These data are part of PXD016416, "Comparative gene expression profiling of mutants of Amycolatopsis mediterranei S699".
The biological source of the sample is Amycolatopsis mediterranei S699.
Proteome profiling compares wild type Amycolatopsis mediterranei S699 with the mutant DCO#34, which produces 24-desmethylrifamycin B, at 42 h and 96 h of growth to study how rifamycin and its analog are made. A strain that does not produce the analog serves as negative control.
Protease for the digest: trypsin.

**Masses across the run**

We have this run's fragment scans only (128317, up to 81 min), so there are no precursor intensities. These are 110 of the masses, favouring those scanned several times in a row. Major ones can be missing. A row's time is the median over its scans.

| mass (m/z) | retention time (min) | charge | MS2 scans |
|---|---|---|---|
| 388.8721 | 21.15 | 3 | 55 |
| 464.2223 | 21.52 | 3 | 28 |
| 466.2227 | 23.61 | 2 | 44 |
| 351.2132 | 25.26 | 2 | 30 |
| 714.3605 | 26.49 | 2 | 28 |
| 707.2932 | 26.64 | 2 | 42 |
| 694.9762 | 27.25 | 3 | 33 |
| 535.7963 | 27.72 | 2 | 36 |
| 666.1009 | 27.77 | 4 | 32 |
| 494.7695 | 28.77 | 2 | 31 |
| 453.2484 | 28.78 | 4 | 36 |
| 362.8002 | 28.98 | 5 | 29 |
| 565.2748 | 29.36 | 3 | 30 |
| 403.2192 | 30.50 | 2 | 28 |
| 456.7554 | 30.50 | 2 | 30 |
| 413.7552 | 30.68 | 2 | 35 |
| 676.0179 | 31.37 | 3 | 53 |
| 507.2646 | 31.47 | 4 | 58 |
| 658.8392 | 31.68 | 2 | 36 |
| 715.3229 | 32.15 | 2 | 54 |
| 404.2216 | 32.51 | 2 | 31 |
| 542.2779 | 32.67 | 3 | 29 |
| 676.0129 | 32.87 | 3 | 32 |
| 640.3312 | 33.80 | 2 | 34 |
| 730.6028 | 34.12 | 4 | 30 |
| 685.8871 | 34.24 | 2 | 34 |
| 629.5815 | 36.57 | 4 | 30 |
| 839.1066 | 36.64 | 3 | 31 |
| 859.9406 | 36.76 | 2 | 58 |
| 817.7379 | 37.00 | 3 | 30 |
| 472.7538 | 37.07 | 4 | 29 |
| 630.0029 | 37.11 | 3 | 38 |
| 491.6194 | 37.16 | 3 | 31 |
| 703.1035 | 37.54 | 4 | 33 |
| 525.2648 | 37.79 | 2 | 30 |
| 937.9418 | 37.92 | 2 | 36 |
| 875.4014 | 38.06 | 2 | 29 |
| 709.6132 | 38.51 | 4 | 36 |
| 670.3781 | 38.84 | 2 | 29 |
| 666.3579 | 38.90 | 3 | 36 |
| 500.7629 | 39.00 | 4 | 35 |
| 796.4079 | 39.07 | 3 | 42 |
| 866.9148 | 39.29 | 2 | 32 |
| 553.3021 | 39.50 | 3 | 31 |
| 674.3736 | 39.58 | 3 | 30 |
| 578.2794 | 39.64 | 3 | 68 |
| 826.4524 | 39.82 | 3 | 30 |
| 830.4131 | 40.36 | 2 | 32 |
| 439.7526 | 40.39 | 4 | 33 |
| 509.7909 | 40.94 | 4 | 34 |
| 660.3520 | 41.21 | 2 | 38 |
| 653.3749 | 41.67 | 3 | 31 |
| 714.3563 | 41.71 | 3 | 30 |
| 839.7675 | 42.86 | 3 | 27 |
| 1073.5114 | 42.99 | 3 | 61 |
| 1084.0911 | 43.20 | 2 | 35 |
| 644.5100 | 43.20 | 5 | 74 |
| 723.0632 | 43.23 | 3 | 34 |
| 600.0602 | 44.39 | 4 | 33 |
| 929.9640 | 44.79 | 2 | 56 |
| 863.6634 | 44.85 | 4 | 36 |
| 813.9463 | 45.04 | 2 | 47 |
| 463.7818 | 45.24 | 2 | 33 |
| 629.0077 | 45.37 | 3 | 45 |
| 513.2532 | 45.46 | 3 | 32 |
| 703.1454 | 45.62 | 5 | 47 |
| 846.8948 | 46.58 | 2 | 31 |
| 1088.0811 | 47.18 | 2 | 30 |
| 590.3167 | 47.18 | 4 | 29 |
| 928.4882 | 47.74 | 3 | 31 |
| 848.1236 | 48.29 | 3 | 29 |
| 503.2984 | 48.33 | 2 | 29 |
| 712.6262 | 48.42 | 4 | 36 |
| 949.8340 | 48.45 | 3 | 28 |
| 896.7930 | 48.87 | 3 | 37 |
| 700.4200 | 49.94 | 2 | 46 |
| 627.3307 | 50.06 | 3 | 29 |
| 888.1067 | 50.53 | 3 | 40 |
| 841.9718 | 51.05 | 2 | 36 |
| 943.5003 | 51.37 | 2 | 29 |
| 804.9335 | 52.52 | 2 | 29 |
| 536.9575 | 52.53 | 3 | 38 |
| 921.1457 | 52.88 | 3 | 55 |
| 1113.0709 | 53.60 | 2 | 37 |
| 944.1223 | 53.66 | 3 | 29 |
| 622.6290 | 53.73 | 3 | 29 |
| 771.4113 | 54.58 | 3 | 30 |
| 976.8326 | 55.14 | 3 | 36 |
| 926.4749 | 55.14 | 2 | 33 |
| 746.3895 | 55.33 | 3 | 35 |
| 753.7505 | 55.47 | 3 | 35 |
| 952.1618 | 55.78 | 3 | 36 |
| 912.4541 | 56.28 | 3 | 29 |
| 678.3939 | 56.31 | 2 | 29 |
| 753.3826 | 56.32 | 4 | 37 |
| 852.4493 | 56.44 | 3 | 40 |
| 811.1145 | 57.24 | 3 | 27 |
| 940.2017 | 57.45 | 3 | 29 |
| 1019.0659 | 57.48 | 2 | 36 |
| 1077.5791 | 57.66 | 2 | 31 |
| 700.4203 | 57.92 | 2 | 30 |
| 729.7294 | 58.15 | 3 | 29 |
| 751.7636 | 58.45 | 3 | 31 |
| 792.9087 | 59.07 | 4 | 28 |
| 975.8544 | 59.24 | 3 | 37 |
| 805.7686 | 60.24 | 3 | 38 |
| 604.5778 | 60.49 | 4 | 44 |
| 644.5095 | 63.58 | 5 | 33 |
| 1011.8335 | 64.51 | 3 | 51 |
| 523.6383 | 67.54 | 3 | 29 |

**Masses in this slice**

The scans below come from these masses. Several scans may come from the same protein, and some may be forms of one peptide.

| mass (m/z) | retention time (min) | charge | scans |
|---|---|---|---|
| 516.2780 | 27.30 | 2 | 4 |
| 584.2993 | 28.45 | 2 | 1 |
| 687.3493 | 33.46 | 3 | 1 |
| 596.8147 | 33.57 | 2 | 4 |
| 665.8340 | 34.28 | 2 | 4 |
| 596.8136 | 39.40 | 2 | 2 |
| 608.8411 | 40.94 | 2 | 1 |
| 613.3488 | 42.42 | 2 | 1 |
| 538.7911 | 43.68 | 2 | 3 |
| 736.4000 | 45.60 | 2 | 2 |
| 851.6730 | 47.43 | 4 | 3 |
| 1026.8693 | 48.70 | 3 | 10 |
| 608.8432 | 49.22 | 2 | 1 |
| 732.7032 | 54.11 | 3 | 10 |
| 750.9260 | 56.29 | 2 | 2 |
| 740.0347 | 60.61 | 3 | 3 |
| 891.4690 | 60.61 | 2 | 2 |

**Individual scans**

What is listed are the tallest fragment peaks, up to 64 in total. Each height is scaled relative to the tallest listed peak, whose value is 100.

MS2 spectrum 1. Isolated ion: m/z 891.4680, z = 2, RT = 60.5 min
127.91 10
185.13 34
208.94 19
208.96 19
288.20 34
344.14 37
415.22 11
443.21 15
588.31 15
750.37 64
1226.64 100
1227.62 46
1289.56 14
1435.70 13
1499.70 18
Candidates, best first:
1. VEDVIPAEILDGVADAR (strong)
From: Uncharacterized protein (RAM_04050, A0A9R0NRH4)
Labelled peaks: 344.14 = b(3) | 415.22 = a(4) | 443.21 = b(4) | 588.31 = y(6) | 1226.64 = y(12)

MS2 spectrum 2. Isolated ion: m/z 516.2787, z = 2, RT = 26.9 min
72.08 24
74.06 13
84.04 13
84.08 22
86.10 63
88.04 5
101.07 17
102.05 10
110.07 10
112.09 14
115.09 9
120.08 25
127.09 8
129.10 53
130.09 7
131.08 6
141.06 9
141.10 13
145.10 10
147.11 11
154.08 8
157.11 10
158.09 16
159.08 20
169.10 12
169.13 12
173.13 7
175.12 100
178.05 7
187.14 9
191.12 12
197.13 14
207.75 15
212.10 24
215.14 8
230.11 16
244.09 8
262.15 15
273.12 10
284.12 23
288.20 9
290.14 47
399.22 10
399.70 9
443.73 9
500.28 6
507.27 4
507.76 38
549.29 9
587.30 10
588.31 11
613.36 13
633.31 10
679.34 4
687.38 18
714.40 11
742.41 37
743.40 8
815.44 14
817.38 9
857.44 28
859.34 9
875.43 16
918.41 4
Candidates, best first:
1. RLETLEDR (very strong)
From: Chromosomal replication initiator protein DnaA (dnaA, A0A9R0NQ11)
Labelled peaks: 74.06 = T immonium | 84.04 = E-H2O immonium | 86.10 = L/I immonium | 88.04 = D immonium | 102.05 = E immonium | 112.09 = R-NH3 immonium | 157.11 = y(1)-H2O | 158.09 = y(1)-NH3 | 175.12 = y(1) | 273.12 = y(2)-NH3 | 290.14 = y(2) | 500.28 = b(4) | 507.27 = parent-H2O²⁺ | 507.76 = parent-NH3²⁺ | 613.36 = b(5) | 633.31 = y(5) | 742.41 = b(6) | 857.44 = b(7) | 875.43 = y(7)

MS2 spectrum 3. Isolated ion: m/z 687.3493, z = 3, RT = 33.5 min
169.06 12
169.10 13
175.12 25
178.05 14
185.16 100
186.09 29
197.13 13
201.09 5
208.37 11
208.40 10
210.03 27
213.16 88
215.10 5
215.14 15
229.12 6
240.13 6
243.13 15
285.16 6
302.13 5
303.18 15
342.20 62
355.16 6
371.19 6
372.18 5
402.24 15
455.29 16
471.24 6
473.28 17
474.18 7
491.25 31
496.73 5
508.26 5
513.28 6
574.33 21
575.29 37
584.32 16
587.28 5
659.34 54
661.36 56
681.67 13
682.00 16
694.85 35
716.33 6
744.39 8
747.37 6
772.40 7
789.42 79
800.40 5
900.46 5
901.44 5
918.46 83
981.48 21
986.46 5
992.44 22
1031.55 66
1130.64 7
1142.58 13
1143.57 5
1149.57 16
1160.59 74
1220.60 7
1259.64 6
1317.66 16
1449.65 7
Candidates, best first:
1. VDSAEAVAPAPAPHYAPSPGR (strong)
From: Chromosomal replication initiator protein DnaA (dnaA, A0A9R0NQ11)
Labelled peaks: 175.12 = y(1) | 215.10 = b(2) | 240.13 = int. APA | 302.13 = b(3) | 355.16 = b(4)-H2O | 371.19 = int. AEAV | 491.25 = y(9)²⁺ | 513.28 = y(5) | 575.29 = y(11)²⁺ | 584.32 = y(6) | 659.34 = y(13)²⁺ | 681.67 = parent-NH3³⁺ | 694.85 = y(14)²⁺ | 744.39 = y(15)²⁺ | 747.37 = y(7) | 981.48 = y(9) | 1149.57 = y(11) | 1220.60 = y(12) | 1317.66 = y(13)
Looks chimeric with: IVELEQSTAVQR [z=2] - 213.16 = b(2) | 303.18 = y(2) | 342.20 = b(3) | 402.24 = y(3) | 455.29 = b(4) | 473.28 = y(4) | 574.33 = y(5) | 661.36 = y(6) | 789.42 = y(7) | 900.46 = b(8) | 918.46 = y(8) | 1031.55 = y(9)

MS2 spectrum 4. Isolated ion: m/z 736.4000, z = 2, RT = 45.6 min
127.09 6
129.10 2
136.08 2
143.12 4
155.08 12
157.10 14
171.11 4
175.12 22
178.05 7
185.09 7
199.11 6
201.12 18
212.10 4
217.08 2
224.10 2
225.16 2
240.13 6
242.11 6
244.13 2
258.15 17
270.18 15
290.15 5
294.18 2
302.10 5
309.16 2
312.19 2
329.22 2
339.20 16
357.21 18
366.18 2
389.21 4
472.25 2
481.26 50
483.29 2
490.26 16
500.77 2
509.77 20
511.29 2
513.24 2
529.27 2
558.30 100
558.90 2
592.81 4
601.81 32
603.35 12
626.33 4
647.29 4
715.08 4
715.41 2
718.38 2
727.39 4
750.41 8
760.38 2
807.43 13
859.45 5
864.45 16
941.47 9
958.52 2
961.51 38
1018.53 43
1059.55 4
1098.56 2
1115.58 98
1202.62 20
Candidates, best first:
1. VGISPGPGGFITVDR (very strong)
From: Flavoprotein disulfide reductase (RAM_04690, A0A9R0NRT4)
Labelled peaks: 127.09 = int. PG-CO | 129.10 = a(2) | 143.12 = int. GI-CO | 155.08 = int. PG | 157.10 = b(2) | 171.11 = int. GI | 175.12 = y(1) | 185.09 = int. SP | 201.12 = int. IS | 212.10 = int. GPG | 224.10 = int. SPG-H2O | 240.13 = int. GIS-H2O | 242.11 = int. SPG | 258.15 = int. GIS | 270.18 = b(3) | 290.15 = y(2) | 309.16 = int. PGPG | 329.22 = a(4) | 339.20 = b(4)-H2O | 357.21 = b(4) | 366.18 = int. PGPGG | 389.21 = y(3) | 472.25 = y(4)-H2O | 481.26 = y(9)²⁺ | 483.29 = a(6) | 490.26 = y(4) | 500.77 = y(10)-H2O²⁺ | 509.77 = y(10)²⁺ | 511.29 = b(6) | 513.24 = int. PGPGGF | 558.30 = y(11)²⁺ | 592.81 = y(12)-H2O²⁺ | 601.81 = y(12)²⁺ | 603.35 = y(5) | 727.39 = parent-H2O²⁺ | 750.41 = y(6) | 807.43 = y(7) | 864.45 = y(8) | 961.51 = y(9) | 1018.53 = y(10) | 1098.56 = y(11)-NH3 | 1115.58 = y(11) | 1202.62 = y(12)

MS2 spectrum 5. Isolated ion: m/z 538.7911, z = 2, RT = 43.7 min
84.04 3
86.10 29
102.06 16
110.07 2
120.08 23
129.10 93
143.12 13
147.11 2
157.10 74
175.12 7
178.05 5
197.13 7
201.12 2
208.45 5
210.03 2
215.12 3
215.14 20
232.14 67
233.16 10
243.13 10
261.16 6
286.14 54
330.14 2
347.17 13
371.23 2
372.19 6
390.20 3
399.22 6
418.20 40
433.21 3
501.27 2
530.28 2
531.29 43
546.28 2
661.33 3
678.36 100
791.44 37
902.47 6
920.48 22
Candidates, best first:
1. GVEIFLADGR (very strong)
From: Flavoprotein disulfide reductase (RAM_04690, A0A9R0NRT4)
Labelled peaks: 84.04 = E-H2O immonium | 86.10 = L/I immonium | 102.06 = E immonium | 120.08 = F immonium | 129.10 = a(2) | 157.10 = b(2) | 175.12 = y(1) | 215.12 = y(2)-NH3 | 215.14 = int. EI-CO | 232.14 = y(2) | 233.16 = int. IF-CO | 243.13 = int. EI | 261.16 = int. IF | 286.14 = b(3) | 330.14 = y(3)-NH3 | 347.17 = y(3) | 371.23 = a(4) | 372.19 = int. EIF-H2O | 390.20 = int. EIF | 399.22 = b(4) | 418.20 = y(4) | 501.27 = y(9)-H2O²⁺ | 531.29 = y(5) | 661.33 = y(6)-NH3 | 678.36 = y(6) | 791.44 = y(7) | 902.47 = b(9) | 920.48 = y(8)

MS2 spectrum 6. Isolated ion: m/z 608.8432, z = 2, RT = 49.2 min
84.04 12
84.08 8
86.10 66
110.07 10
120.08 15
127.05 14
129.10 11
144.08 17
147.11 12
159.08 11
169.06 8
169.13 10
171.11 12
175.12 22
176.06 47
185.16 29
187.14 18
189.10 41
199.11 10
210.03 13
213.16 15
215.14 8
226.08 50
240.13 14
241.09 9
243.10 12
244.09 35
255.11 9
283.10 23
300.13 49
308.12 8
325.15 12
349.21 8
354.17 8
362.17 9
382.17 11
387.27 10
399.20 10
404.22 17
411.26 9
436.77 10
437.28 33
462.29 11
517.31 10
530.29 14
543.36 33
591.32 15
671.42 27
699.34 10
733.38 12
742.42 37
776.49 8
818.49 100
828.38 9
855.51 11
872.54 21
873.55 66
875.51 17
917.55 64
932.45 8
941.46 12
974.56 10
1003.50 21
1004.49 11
Candidates, best first:
1. TIM(ox)LPLATNAR (strong)
From: Flavoprotein disulfide reductase (RAM_04690, A0A9R0NRT4)
Labelled peaks: 86.10 = L/I immonium | 175.12 = y(1) | 187.14 = a(2) | 215.14 = b(2) | 362.17 = b(3) | 411.26 = b(4)-CH4SO | 742.42 = y(7) | 855.51 = y(8)

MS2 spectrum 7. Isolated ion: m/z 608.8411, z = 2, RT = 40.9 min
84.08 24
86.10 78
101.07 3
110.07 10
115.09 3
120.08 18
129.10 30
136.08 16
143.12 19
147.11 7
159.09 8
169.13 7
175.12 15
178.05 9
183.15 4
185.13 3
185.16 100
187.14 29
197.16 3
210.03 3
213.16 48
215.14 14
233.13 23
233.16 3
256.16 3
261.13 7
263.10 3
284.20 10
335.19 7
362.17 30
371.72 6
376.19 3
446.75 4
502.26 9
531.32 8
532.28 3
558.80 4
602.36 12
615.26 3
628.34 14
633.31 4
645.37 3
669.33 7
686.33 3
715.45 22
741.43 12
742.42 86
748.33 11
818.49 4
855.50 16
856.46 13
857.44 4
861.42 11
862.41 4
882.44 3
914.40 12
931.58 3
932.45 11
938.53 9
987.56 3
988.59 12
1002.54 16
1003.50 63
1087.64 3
The same precursor as scan 6, but 8 min earlier. Recurring here: scan 6's b(2), b(3), y(1), y(7) and y(8).
Candidates, best first:
1. TIM(ox)LPLATNAR (very strong)
From: Flavoprotein disulfide reductase (RAM_04690, A0A9R0NRT4)
Labelled peaks: 86.10 = L/I immonium | 175.12 = y(1) | 187.14 = a(2) | 215.14 = b(2) | 362.17 = b(3) | 371.72 = y(7)²⁺ | 532.28 = y(5) | 628.34 = y(6)-NH3 | 645.37 = y(6) | 742.42 = y(7) | 855.50 = y(8) | 1002.54 = y(9)
Looks chimeric with: VLAALDDELEK [z=2] - 147.11 = y(1) | 213.16 = b(2) | 284.20 = b(3) | 633.31 = y(5) | 748.33 = y(6) | 861.42 = y(7) | 932.45 = y(8)

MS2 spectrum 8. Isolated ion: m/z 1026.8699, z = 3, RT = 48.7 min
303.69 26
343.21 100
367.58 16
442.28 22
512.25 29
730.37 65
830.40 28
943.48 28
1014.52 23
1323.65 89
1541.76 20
Candidates, best first:
1. TVAANVFTHPEIATVGISQQAIDSGEVPAR (weak)
From: Flavoprotein disulfide reductase (RAM_04690, A0A9R0NRT4), if the peptide is right
Labelled peaks: 343.21 = y(3) | 442.28 = y(4) | 830.40 = y(8) | 943.48 = y(9) | 1014.52 = y(10)

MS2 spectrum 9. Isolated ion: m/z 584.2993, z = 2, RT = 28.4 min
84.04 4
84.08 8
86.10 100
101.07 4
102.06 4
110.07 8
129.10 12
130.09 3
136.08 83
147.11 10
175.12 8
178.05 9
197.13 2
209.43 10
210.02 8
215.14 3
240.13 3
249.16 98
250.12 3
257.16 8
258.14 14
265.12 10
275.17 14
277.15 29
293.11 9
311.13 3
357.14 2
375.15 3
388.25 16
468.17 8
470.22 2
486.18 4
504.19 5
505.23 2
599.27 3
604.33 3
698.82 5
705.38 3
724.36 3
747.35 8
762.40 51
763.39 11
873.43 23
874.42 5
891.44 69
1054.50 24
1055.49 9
Candidates, best first:
1. IYEGTSEIQK (very strong)
From: Acyl-CoA dehydrogenase (RAM_10920, A0A9R0U7G5)
Labelled peaks: 84.04 = E-H2O immonium | 84.08 = K-NH3 immonium | 86.10 = L/I immonium | 101.07 = Q immonium | 102.06 = E immonium | 129.10 = y(1)-H2O | 130.09 = y(1)-NH3 | 136.08 = Y immonium | 147.11 = y(1) | 249.16 = a(2) | 257.16 = y(2)-H2O | 258.14 = y(2)-NH3 | 265.12 = int. YE-CO | 275.17 = y(2) | 277.15 = b(2) | 293.11 = int. YE | 375.15 = int. EGTS | 388.25 = y(3) | 604.33 = y(5) | 705.38 = y(6) | 762.40 = y(7) | 873.43 = y(8)-H2O | 891.44 = y(8) | 1054.50 = y(9)

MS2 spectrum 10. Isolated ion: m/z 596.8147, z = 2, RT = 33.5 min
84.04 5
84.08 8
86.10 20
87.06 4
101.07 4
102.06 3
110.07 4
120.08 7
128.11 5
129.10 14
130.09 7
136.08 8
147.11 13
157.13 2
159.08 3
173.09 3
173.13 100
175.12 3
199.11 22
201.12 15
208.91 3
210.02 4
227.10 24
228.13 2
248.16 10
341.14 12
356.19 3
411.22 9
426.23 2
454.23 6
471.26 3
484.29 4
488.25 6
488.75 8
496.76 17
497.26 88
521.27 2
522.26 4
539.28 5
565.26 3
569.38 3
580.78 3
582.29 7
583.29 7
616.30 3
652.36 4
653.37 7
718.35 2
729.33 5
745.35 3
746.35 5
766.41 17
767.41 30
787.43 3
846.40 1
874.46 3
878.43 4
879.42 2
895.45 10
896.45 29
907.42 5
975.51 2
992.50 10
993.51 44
Candidates, best first:
1. SIPENLQYTK (very strong)
From: Glycine cleavage system H protein (gcvH, A0A9R0NTH7)
Labelled peaks: 84.04 = E-H2O immonium | 84.08 = K-NH3 immonium | 86.10 = L/I immonium | 87.06 = N immonium | 101.07 = Q immonium | 102.06 = E immonium | 129.10 = y(1)-H2O | 130.09 = y(1)-NH3 | 136.08 = Y immonium | 147.11 = y(1) | 173.13 = a(2) | 201.12 = b(2) | 248.16 = y(2) | 341.14 = int. PEN | 356.19 = int. NLQ | 411.22 = y(3) | 454.23 = int. IPEN | 488.25 = y(8)-NH3²⁺ | 496.76 = y(8)²⁺ | 521.27 = y(4)-H2O | 539.28 = y(4) | 582.29 = int. PENLQ | 652.36 = y(5) | 745.35 = int. PENLQY | 766.41 = y(6) | 878.43 = y(7)-NH3 | 895.45 = y(7) | 992.50 = y(8)

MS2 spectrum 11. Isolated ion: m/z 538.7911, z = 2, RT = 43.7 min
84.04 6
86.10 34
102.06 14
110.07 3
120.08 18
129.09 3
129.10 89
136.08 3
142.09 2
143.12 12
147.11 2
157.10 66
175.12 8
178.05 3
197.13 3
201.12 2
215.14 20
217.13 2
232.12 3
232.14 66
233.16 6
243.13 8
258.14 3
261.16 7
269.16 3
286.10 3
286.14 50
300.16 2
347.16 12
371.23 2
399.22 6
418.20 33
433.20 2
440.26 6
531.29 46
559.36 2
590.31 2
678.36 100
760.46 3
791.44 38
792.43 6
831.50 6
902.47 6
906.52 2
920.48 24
The same precursor as scan 5 and at about the same time. Shared peaks include scan 5's y(1), y(2), y(3), y(4), y(5), y(6), y(7) and y(8).
Candidates, best first:
1. GVEIFLADGR (very strong)
From: Flavoprotein disulfide reductase (RAM_04690, A0A9R0NRT4)
Labelled peaks: 84.04 = E-H2O immonium | 86.10 = L/I immonium | 102.06 = E immonium | 120.08 = F immonium | 129.10 = a(2) | 157.10 = b(2) | 175.12 = y(1) | 215.14 = int. EI-CO | 232.14 = y(2) | 233.16 = int. IF-CO | 243.13 = int. EI | 258.14 = a(3) | 261.16 = int. IF | 286.14 = b(3) | 300.16 = int. LAD | 347.16 = y(3) | 371.23 = a(4) | 399.22 = b(4) | 418.20 = y(4) | 531.29 = y(5) | 678.36 = y(6) | 791.44 = y(7) | 902.47 = b(9) | 920.48 = y(8)

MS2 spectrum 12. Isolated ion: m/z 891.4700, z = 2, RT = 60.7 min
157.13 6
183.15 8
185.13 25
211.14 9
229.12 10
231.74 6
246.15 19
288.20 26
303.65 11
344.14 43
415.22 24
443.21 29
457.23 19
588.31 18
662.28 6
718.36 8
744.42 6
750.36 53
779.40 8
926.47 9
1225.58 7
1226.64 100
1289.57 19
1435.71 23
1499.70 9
The same precursor as scan 1 and at about the same time. Recurring here: scan 1's b(3), b(4), y(6) and y(12).
Candidates, best first:
1. VEDVIPAEILDGVADAR (strong)
From: Uncharacterized protein (RAM_04050, A0A9R0NRH4)
Labelled peaks: 183.15 = int. IP-CO | 211.14 = int. IP | 229.12 = b(2) | 246.15 = y(2) | 344.14 = b(3) | 415.22 = a(4) | 443.21 = b(4) | 457.23 = int. EDVI | 588.31 = y(6) | 1226.64 = y(12)

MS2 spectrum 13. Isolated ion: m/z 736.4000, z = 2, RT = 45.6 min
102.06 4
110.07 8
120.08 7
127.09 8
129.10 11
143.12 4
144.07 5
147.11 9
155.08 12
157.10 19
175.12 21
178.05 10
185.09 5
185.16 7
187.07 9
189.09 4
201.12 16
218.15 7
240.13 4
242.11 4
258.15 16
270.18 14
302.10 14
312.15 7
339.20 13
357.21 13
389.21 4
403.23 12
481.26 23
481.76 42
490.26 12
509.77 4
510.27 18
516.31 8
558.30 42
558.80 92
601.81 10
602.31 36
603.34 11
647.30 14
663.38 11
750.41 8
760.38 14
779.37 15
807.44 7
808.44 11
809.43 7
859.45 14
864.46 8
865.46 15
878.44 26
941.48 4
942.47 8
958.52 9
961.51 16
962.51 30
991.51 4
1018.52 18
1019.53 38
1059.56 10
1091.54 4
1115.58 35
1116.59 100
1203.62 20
Same precursor as scan 4 and at about the same time. The peaks in common include scan 4's y(8), y(9), y(9)²⁺, y(10), y(10)²⁺, y(11), y(11)²⁺ and y(12)²⁺.
Candidates, best first:
1. VGISPGPGGFITVDR (very strong)
From: Flavoprotein disulfide reductase (RAM_04690, A0A9R0NRT4)
Labelled peaks: 120.08 = F immonium | 129.10 = a(2) | 157.10 = b(2) | 175.12 = y(1) | 240.13 = int. GIS-H2O | 242.11 = int. SPG | 258.15 = int. GIS | 270.18 = b(3) | 339.20 = b(4)-H2O | 357.21 = b(4) | 389.21 = y(3) | 481.26 = y(9)²⁺ | 490.26 = y(4) | 509.77 = y(10)²⁺ | 558.30 = y(11)²⁺ | 601.81 = y(12)²⁺ | 603.34 = y(5) | 750.41 = y(6) | 807.44 = y(7) | 864.46 = y(8) | 961.51 = y(9) | 1018.52 = y(10) | 1115.58 = y(11)

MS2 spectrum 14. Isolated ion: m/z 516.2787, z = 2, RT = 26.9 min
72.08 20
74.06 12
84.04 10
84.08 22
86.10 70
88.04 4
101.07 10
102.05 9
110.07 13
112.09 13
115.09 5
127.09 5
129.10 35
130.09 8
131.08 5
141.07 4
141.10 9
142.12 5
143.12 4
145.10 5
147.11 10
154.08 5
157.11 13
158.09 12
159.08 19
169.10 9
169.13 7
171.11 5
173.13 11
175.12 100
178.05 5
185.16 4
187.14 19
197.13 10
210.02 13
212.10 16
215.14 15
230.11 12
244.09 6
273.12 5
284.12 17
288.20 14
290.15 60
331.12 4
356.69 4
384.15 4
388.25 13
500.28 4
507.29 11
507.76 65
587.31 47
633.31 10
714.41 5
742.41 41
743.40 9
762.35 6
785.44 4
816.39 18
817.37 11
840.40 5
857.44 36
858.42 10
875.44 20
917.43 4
Same precursor as scan 2 and at about the same time. Recurring here: that scan's b(4), b(6), b(7), y(1), y(2) and y(7).
Candidates, best first:
1. RLETLEDR (very strong)
From: Chromosomal replication initiator protein DnaA (dnaA, A0A9R0NQ11)
Labelled peaks: 74.06 = T immonium | 84.04 = E-H2O immonium | 86.10 = L/I immonium | 88.04 = D immonium | 102.05 = E immonium | 112.09 = R-NH3 immonium | 157.11 = y(1)-H2O | 158.09 = y(1)-NH3 | 175.12 = y(1) | 187.14 = int. TL-CO | 197.13 = int. TL-H2O | 215.14 = int. TL | 273.12 = y(2)-NH3 | 290.15 = y(2) | 500.28 = b(4) | 507.76 = parent-NH3²⁺ | 742.41 = b(6) | 840.40 = b(7)-NH3 | 857.44 = b(7) | 858.42 = y(7)-NH3 | 875.44 = y(7)

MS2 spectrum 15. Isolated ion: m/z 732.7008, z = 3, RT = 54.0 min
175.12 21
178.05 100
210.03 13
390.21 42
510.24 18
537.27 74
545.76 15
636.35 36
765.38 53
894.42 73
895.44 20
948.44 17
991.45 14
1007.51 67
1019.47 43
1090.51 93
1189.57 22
Candidates, best first:
1. VLPHEDADAAAVLEEVFSQR (very strong)
From: Flavoprotein disulfide reductase (RAM_04690, A0A9R0NRT4)
Labelled peaks: 175.12 = y(1) | 390.21 = y(3) | 510.24 = b(10)²⁺ | 537.27 = y(4) | 545.76 = b(11)²⁺ | 636.35 = y(5) | 765.38 = y(6) | 894.42 = y(7) | 948.44 = b(9) | 1007.51 = y(8) | 1019.47 = b(10) | 1090.51 = b(11) | 1189.57 = b(12)

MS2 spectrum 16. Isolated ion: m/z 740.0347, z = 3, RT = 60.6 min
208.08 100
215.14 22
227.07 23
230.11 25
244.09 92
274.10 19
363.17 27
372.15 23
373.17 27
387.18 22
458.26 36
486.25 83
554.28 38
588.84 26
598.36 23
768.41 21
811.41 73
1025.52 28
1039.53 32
Candidates, best first:
1. LTGDVPDLLDAAAYAQLTQEN (strong)
From: Glycine cleavage system H protein (gcvH, A0A9R0NTH7)
Labelled peaks: 215.14 = b(2) | 230.11 = int. TQ | 244.09 = y(2)-H2O | 274.10 = int. TGD | 363.17 = int. YAQ | 372.15 = y(3)-H2O | 373.17 = int. TGDV | 387.18 = b(4) | 458.26 = a(5) | 486.25 = b(5) | 554.28 = int. PDLLD | 811.41 = b(8) | 1039.53 = b(10)

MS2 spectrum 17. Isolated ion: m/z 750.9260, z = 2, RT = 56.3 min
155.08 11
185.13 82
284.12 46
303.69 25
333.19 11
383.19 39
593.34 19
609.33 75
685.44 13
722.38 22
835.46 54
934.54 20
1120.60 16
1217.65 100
Candidates, best first:
1. LAVPGEVLEFIASR (very strong)
From: Chromosomal replication initiator protein DnaA (dnaA, A0A9R0NQ11)
Labelled peaks: 155.08 = int. PG | 185.13 = b(2) | 284.12 = int. PGE | 383.19 = int. VPGE | 593.34 = y(5) | 609.33 = y(11)²⁺ | 722.38 = y(6) | 934.54 = y(8) | 1120.60 = y(10) | 1217.65 = y(11)

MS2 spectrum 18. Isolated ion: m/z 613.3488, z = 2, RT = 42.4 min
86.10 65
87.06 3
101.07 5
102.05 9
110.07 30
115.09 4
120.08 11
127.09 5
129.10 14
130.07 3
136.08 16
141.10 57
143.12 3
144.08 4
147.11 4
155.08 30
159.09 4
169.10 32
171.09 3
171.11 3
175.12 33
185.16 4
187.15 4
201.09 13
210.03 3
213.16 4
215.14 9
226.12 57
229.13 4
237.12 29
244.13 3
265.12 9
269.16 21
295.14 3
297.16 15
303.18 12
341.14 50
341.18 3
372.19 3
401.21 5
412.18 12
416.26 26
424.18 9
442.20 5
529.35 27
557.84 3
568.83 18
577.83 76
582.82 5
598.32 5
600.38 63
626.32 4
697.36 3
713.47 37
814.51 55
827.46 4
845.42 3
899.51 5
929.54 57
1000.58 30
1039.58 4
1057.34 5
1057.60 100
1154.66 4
Candidates, best first:
1. APGADTLAILQR (very strong)
From: ANTAR domain-containing protein (RAM_21350, A0A9R0U9I5)
Labelled peaks: 86.10 = L/I immonium | 101.07 = Q immonium | 127.09 = int. PG-CO | 141.10 = a(2) | 155.08 = int. PG | 169.10 = b(2) | 175.12 = y(1) | 187.15 = int. TL-CO | 215.14 = int. TL | 226.12 = b(3) | 269.16 = a(4) | 297.16 = b(4) | 303.18 = y(2) | 341.14 = int. PGAD | 412.18 = b(5) | 416.26 = y(3) | 529.35 = y(4) | 568.83 = y(11)-H2O²⁺ | 577.83 = y(11)²⁺ | 598.32 = a(7) | 600.38 = y(5) | 626.32 = b(7) | 697.36 = b(8) | 713.47 = y(6) | 814.51 = y(7) | 929.54 = y(8) | 1000.58 = y(9) | 1039.58 = y(10)-H2O | 1057.60 = y(10) | 1154.66 = y(11)

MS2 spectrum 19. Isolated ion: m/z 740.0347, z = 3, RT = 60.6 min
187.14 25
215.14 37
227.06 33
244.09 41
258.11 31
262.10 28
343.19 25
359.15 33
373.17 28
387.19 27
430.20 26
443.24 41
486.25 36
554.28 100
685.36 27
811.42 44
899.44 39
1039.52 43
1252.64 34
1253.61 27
Same precursor as scan 16 and at about the same time. The peaks in common include scan 16's b(2), b(4), b(5), b(8) and b(10).
Candidates, best first:
1. LTGDVPDLLDAAAYAQLTQEN (strong)
From: Glycine cleavage system H protein (gcvH, A0A9R0NTH7)
Labelled peaks: 187.14 = a(2) | 215.14 = b(2) | 244.09 = y(2)-H2O | 258.11 = int. QE | 262.10 = y(2) | 343.19 = int. QLT | 359.15 = int. TQE | 373.17 = int. TGDV | 387.19 = b(4) | 486.25 = b(5) | 554.28 = int. PDLLD | 811.42 = b(8) | 1039.52 = b(10) | 1252.64 = b(13)

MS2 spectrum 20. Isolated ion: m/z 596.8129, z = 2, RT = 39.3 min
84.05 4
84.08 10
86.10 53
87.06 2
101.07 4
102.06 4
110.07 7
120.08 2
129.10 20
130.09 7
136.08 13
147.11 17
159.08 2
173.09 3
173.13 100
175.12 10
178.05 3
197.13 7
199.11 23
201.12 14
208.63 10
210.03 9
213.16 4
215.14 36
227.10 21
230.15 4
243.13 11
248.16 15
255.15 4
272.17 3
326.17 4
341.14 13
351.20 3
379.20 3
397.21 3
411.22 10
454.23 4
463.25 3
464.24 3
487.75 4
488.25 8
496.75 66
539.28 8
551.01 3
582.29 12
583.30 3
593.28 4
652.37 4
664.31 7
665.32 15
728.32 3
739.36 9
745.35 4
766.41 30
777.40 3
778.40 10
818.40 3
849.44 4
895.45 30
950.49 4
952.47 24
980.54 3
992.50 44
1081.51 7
Same precursor as scan 10, but 6 min later. Shared peaks include that scan's y(2), y(3), y(4), y(5), y(6), y(7), y(8) and y(8)²⁺.
Candidates, best first:
1. SIPENLQYTK (very strong)
From: Glycine cleavage system H protein (gcvH, A0A9R0NTH7)
Labelled peaks: 84.05 = E-H2O immonium | 84.08 = K-NH3 immonium | 86.10 = L/I immonium | 87.06 = N immonium | 101.07 = Q immonium | 102.06 = E immonium | 129.10 = y(1)-H2O | 130.09 = y(1)-NH3 | 136.08 = Y immonium | 147.11 = y(1) | 173.13 = a(2) | 199.11 = int. PE-CO | 201.12 = b(2) | 227.10 = int. PE | 230.15 = y(2)-H2O | 248.16 = y(2) | 341.14 = int. PEN | 411.22 = y(3) | 454.23 = int. IPEN | 487.75 = y(8)-H2O²⁺ | 496.75 = y(8)²⁺ | 539.28 = y(4) | 582.29 = int. PENLQ | 652.37 = y(5) | 745.35 = int. PENLQY | 766.41 = y(6) | 895.45 = y(7) | 992.50 = y(8)
Looks chimeric with: IEGGVFETSGAK [z=2] - 243.13 = b(2) | 463.25 = y(5) | 739.36 = y(7) | 952.47 = y(10) | 1081.51 = y(11)

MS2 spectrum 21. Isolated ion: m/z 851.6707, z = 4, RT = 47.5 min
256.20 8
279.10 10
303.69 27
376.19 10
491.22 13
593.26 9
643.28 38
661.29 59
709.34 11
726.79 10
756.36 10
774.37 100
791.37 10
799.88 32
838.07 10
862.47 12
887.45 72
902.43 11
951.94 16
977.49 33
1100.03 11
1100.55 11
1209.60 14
Candidates, best first: unknown

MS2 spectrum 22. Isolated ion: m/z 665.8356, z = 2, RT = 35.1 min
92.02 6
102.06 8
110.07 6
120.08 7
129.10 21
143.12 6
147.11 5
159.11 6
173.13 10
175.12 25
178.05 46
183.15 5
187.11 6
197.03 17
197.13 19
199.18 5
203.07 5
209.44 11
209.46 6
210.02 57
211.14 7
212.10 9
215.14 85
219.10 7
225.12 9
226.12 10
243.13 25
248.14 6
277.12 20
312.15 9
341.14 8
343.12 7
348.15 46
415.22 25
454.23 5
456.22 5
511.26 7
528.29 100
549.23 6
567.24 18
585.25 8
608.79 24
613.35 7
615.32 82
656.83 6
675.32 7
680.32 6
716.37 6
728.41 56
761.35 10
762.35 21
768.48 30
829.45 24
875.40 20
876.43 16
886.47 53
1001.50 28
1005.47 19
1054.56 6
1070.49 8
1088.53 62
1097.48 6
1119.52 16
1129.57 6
Candidates, best first:
1. ELSDGTLSPQQR (very strong)
From: Chromosomal replication initiator protein DnaA (dnaA, A0A9R0NQ11)
Labelled peaks: 102.06 = a(1) | 175.12 = y(1) | 203.07 = int. SD | 215.14 = a(2) | 225.12 = b(2)-H2O | 226.12 = int. PQ | 243.13 = b(2) | 312.15 = b(3)-H2O | 511.26 = y(4)-NH3 | 528.29 = y(4) | 585.25 = b(6)-H2O | 615.32 = y(5) | 656.83 = parent-H2O²⁺ | 728.41 = y(6) | 829.45 = y(7) | 886.47 = y(8) | 1001.50 = y(9) | 1088.53 = y(10)

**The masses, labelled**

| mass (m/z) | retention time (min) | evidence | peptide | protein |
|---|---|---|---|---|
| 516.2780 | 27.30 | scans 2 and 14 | RLETLEDR | dnaA |
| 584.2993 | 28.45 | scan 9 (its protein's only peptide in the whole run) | IYEGTSEIQK | Acyl-CoA dehydrogenase (A0A9R0U7G5) (rests on one peptide) |
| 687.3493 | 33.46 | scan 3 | VDSAEAVAPAPAPHYAPSPGR | dnaA |
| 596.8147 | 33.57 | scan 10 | SIPENLQYTK | gcvH |
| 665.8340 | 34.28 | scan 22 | ELSDGTLSPQQR | dnaA |
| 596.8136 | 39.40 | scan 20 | SIPENLQYTK | gcvH |
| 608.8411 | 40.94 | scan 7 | TIM(ox)LPLATNAR | Flavoprotein disulfide reductase (A0A9R0NRT4) |
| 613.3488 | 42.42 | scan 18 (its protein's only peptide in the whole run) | APGADTLAILQR | ANTAR domain-containing protein (A0A9R0U9I5) (rests on one peptide) |
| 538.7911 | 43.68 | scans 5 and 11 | GVEIFLADGR | Flavoprotein disulfide reductase (A0A9R0NRT4) |
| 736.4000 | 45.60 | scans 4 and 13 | VGISPGPGGFITVDR | Flavoprotein disulfide reductase (A0A9R0NRT4) |
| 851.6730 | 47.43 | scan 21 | no label | - |
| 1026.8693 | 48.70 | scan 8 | TVAANVFTHPEIATVGISQQAIDSGEVPAR (uncertain) | Flavoprotein disulfide reductase (A0A9R0NRT4), if the peptide is right |
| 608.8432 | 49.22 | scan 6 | TIM(ox)LPLATNAR | Flavoprotein disulfide reductase (A0A9R0NRT4) |
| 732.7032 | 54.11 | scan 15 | VLPHEDADAAAVLEEVFSQR | Flavoprotein disulfide reductase (A0A9R0NRT4) |
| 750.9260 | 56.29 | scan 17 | LAVPGEVLEFIASR | dnaA |
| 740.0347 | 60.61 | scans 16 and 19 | LTGDVPDLLDAAAYAQLTQEN | gcvH |
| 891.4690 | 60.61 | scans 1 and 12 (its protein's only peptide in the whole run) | VEDVIPAEILDGVADAR | Uncharacterized protein (A0A9R0NRH4) (rests on one peptide) |

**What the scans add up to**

- Scans 2, 3, 14, 17 and 22: 4 peptides of Chromosomal replication initiator protein DnaA (dnaA, A0A9R0NQ11). These scans cover residues 18-29, 84-104, 349-356 and 390-403 of its 547 residues.
- Scans 4, 5, 6, 7, 11, 13 and 15: 4 peptides of Flavoprotein disulfide reductase (RAM_04690, A0A9R0NRT4). These scans cover residues 212-231, 250-259, 284-298 and 376-386 of its 466 residues. Scan 8 may belong here too.
- Scans 10, 16, 19 and 20: 2 peptides of Glycine cleavage system H protein (gcvH, A0A9R0NTH7). These scans cover residues 2-11 and 105-125 of its 125 residues.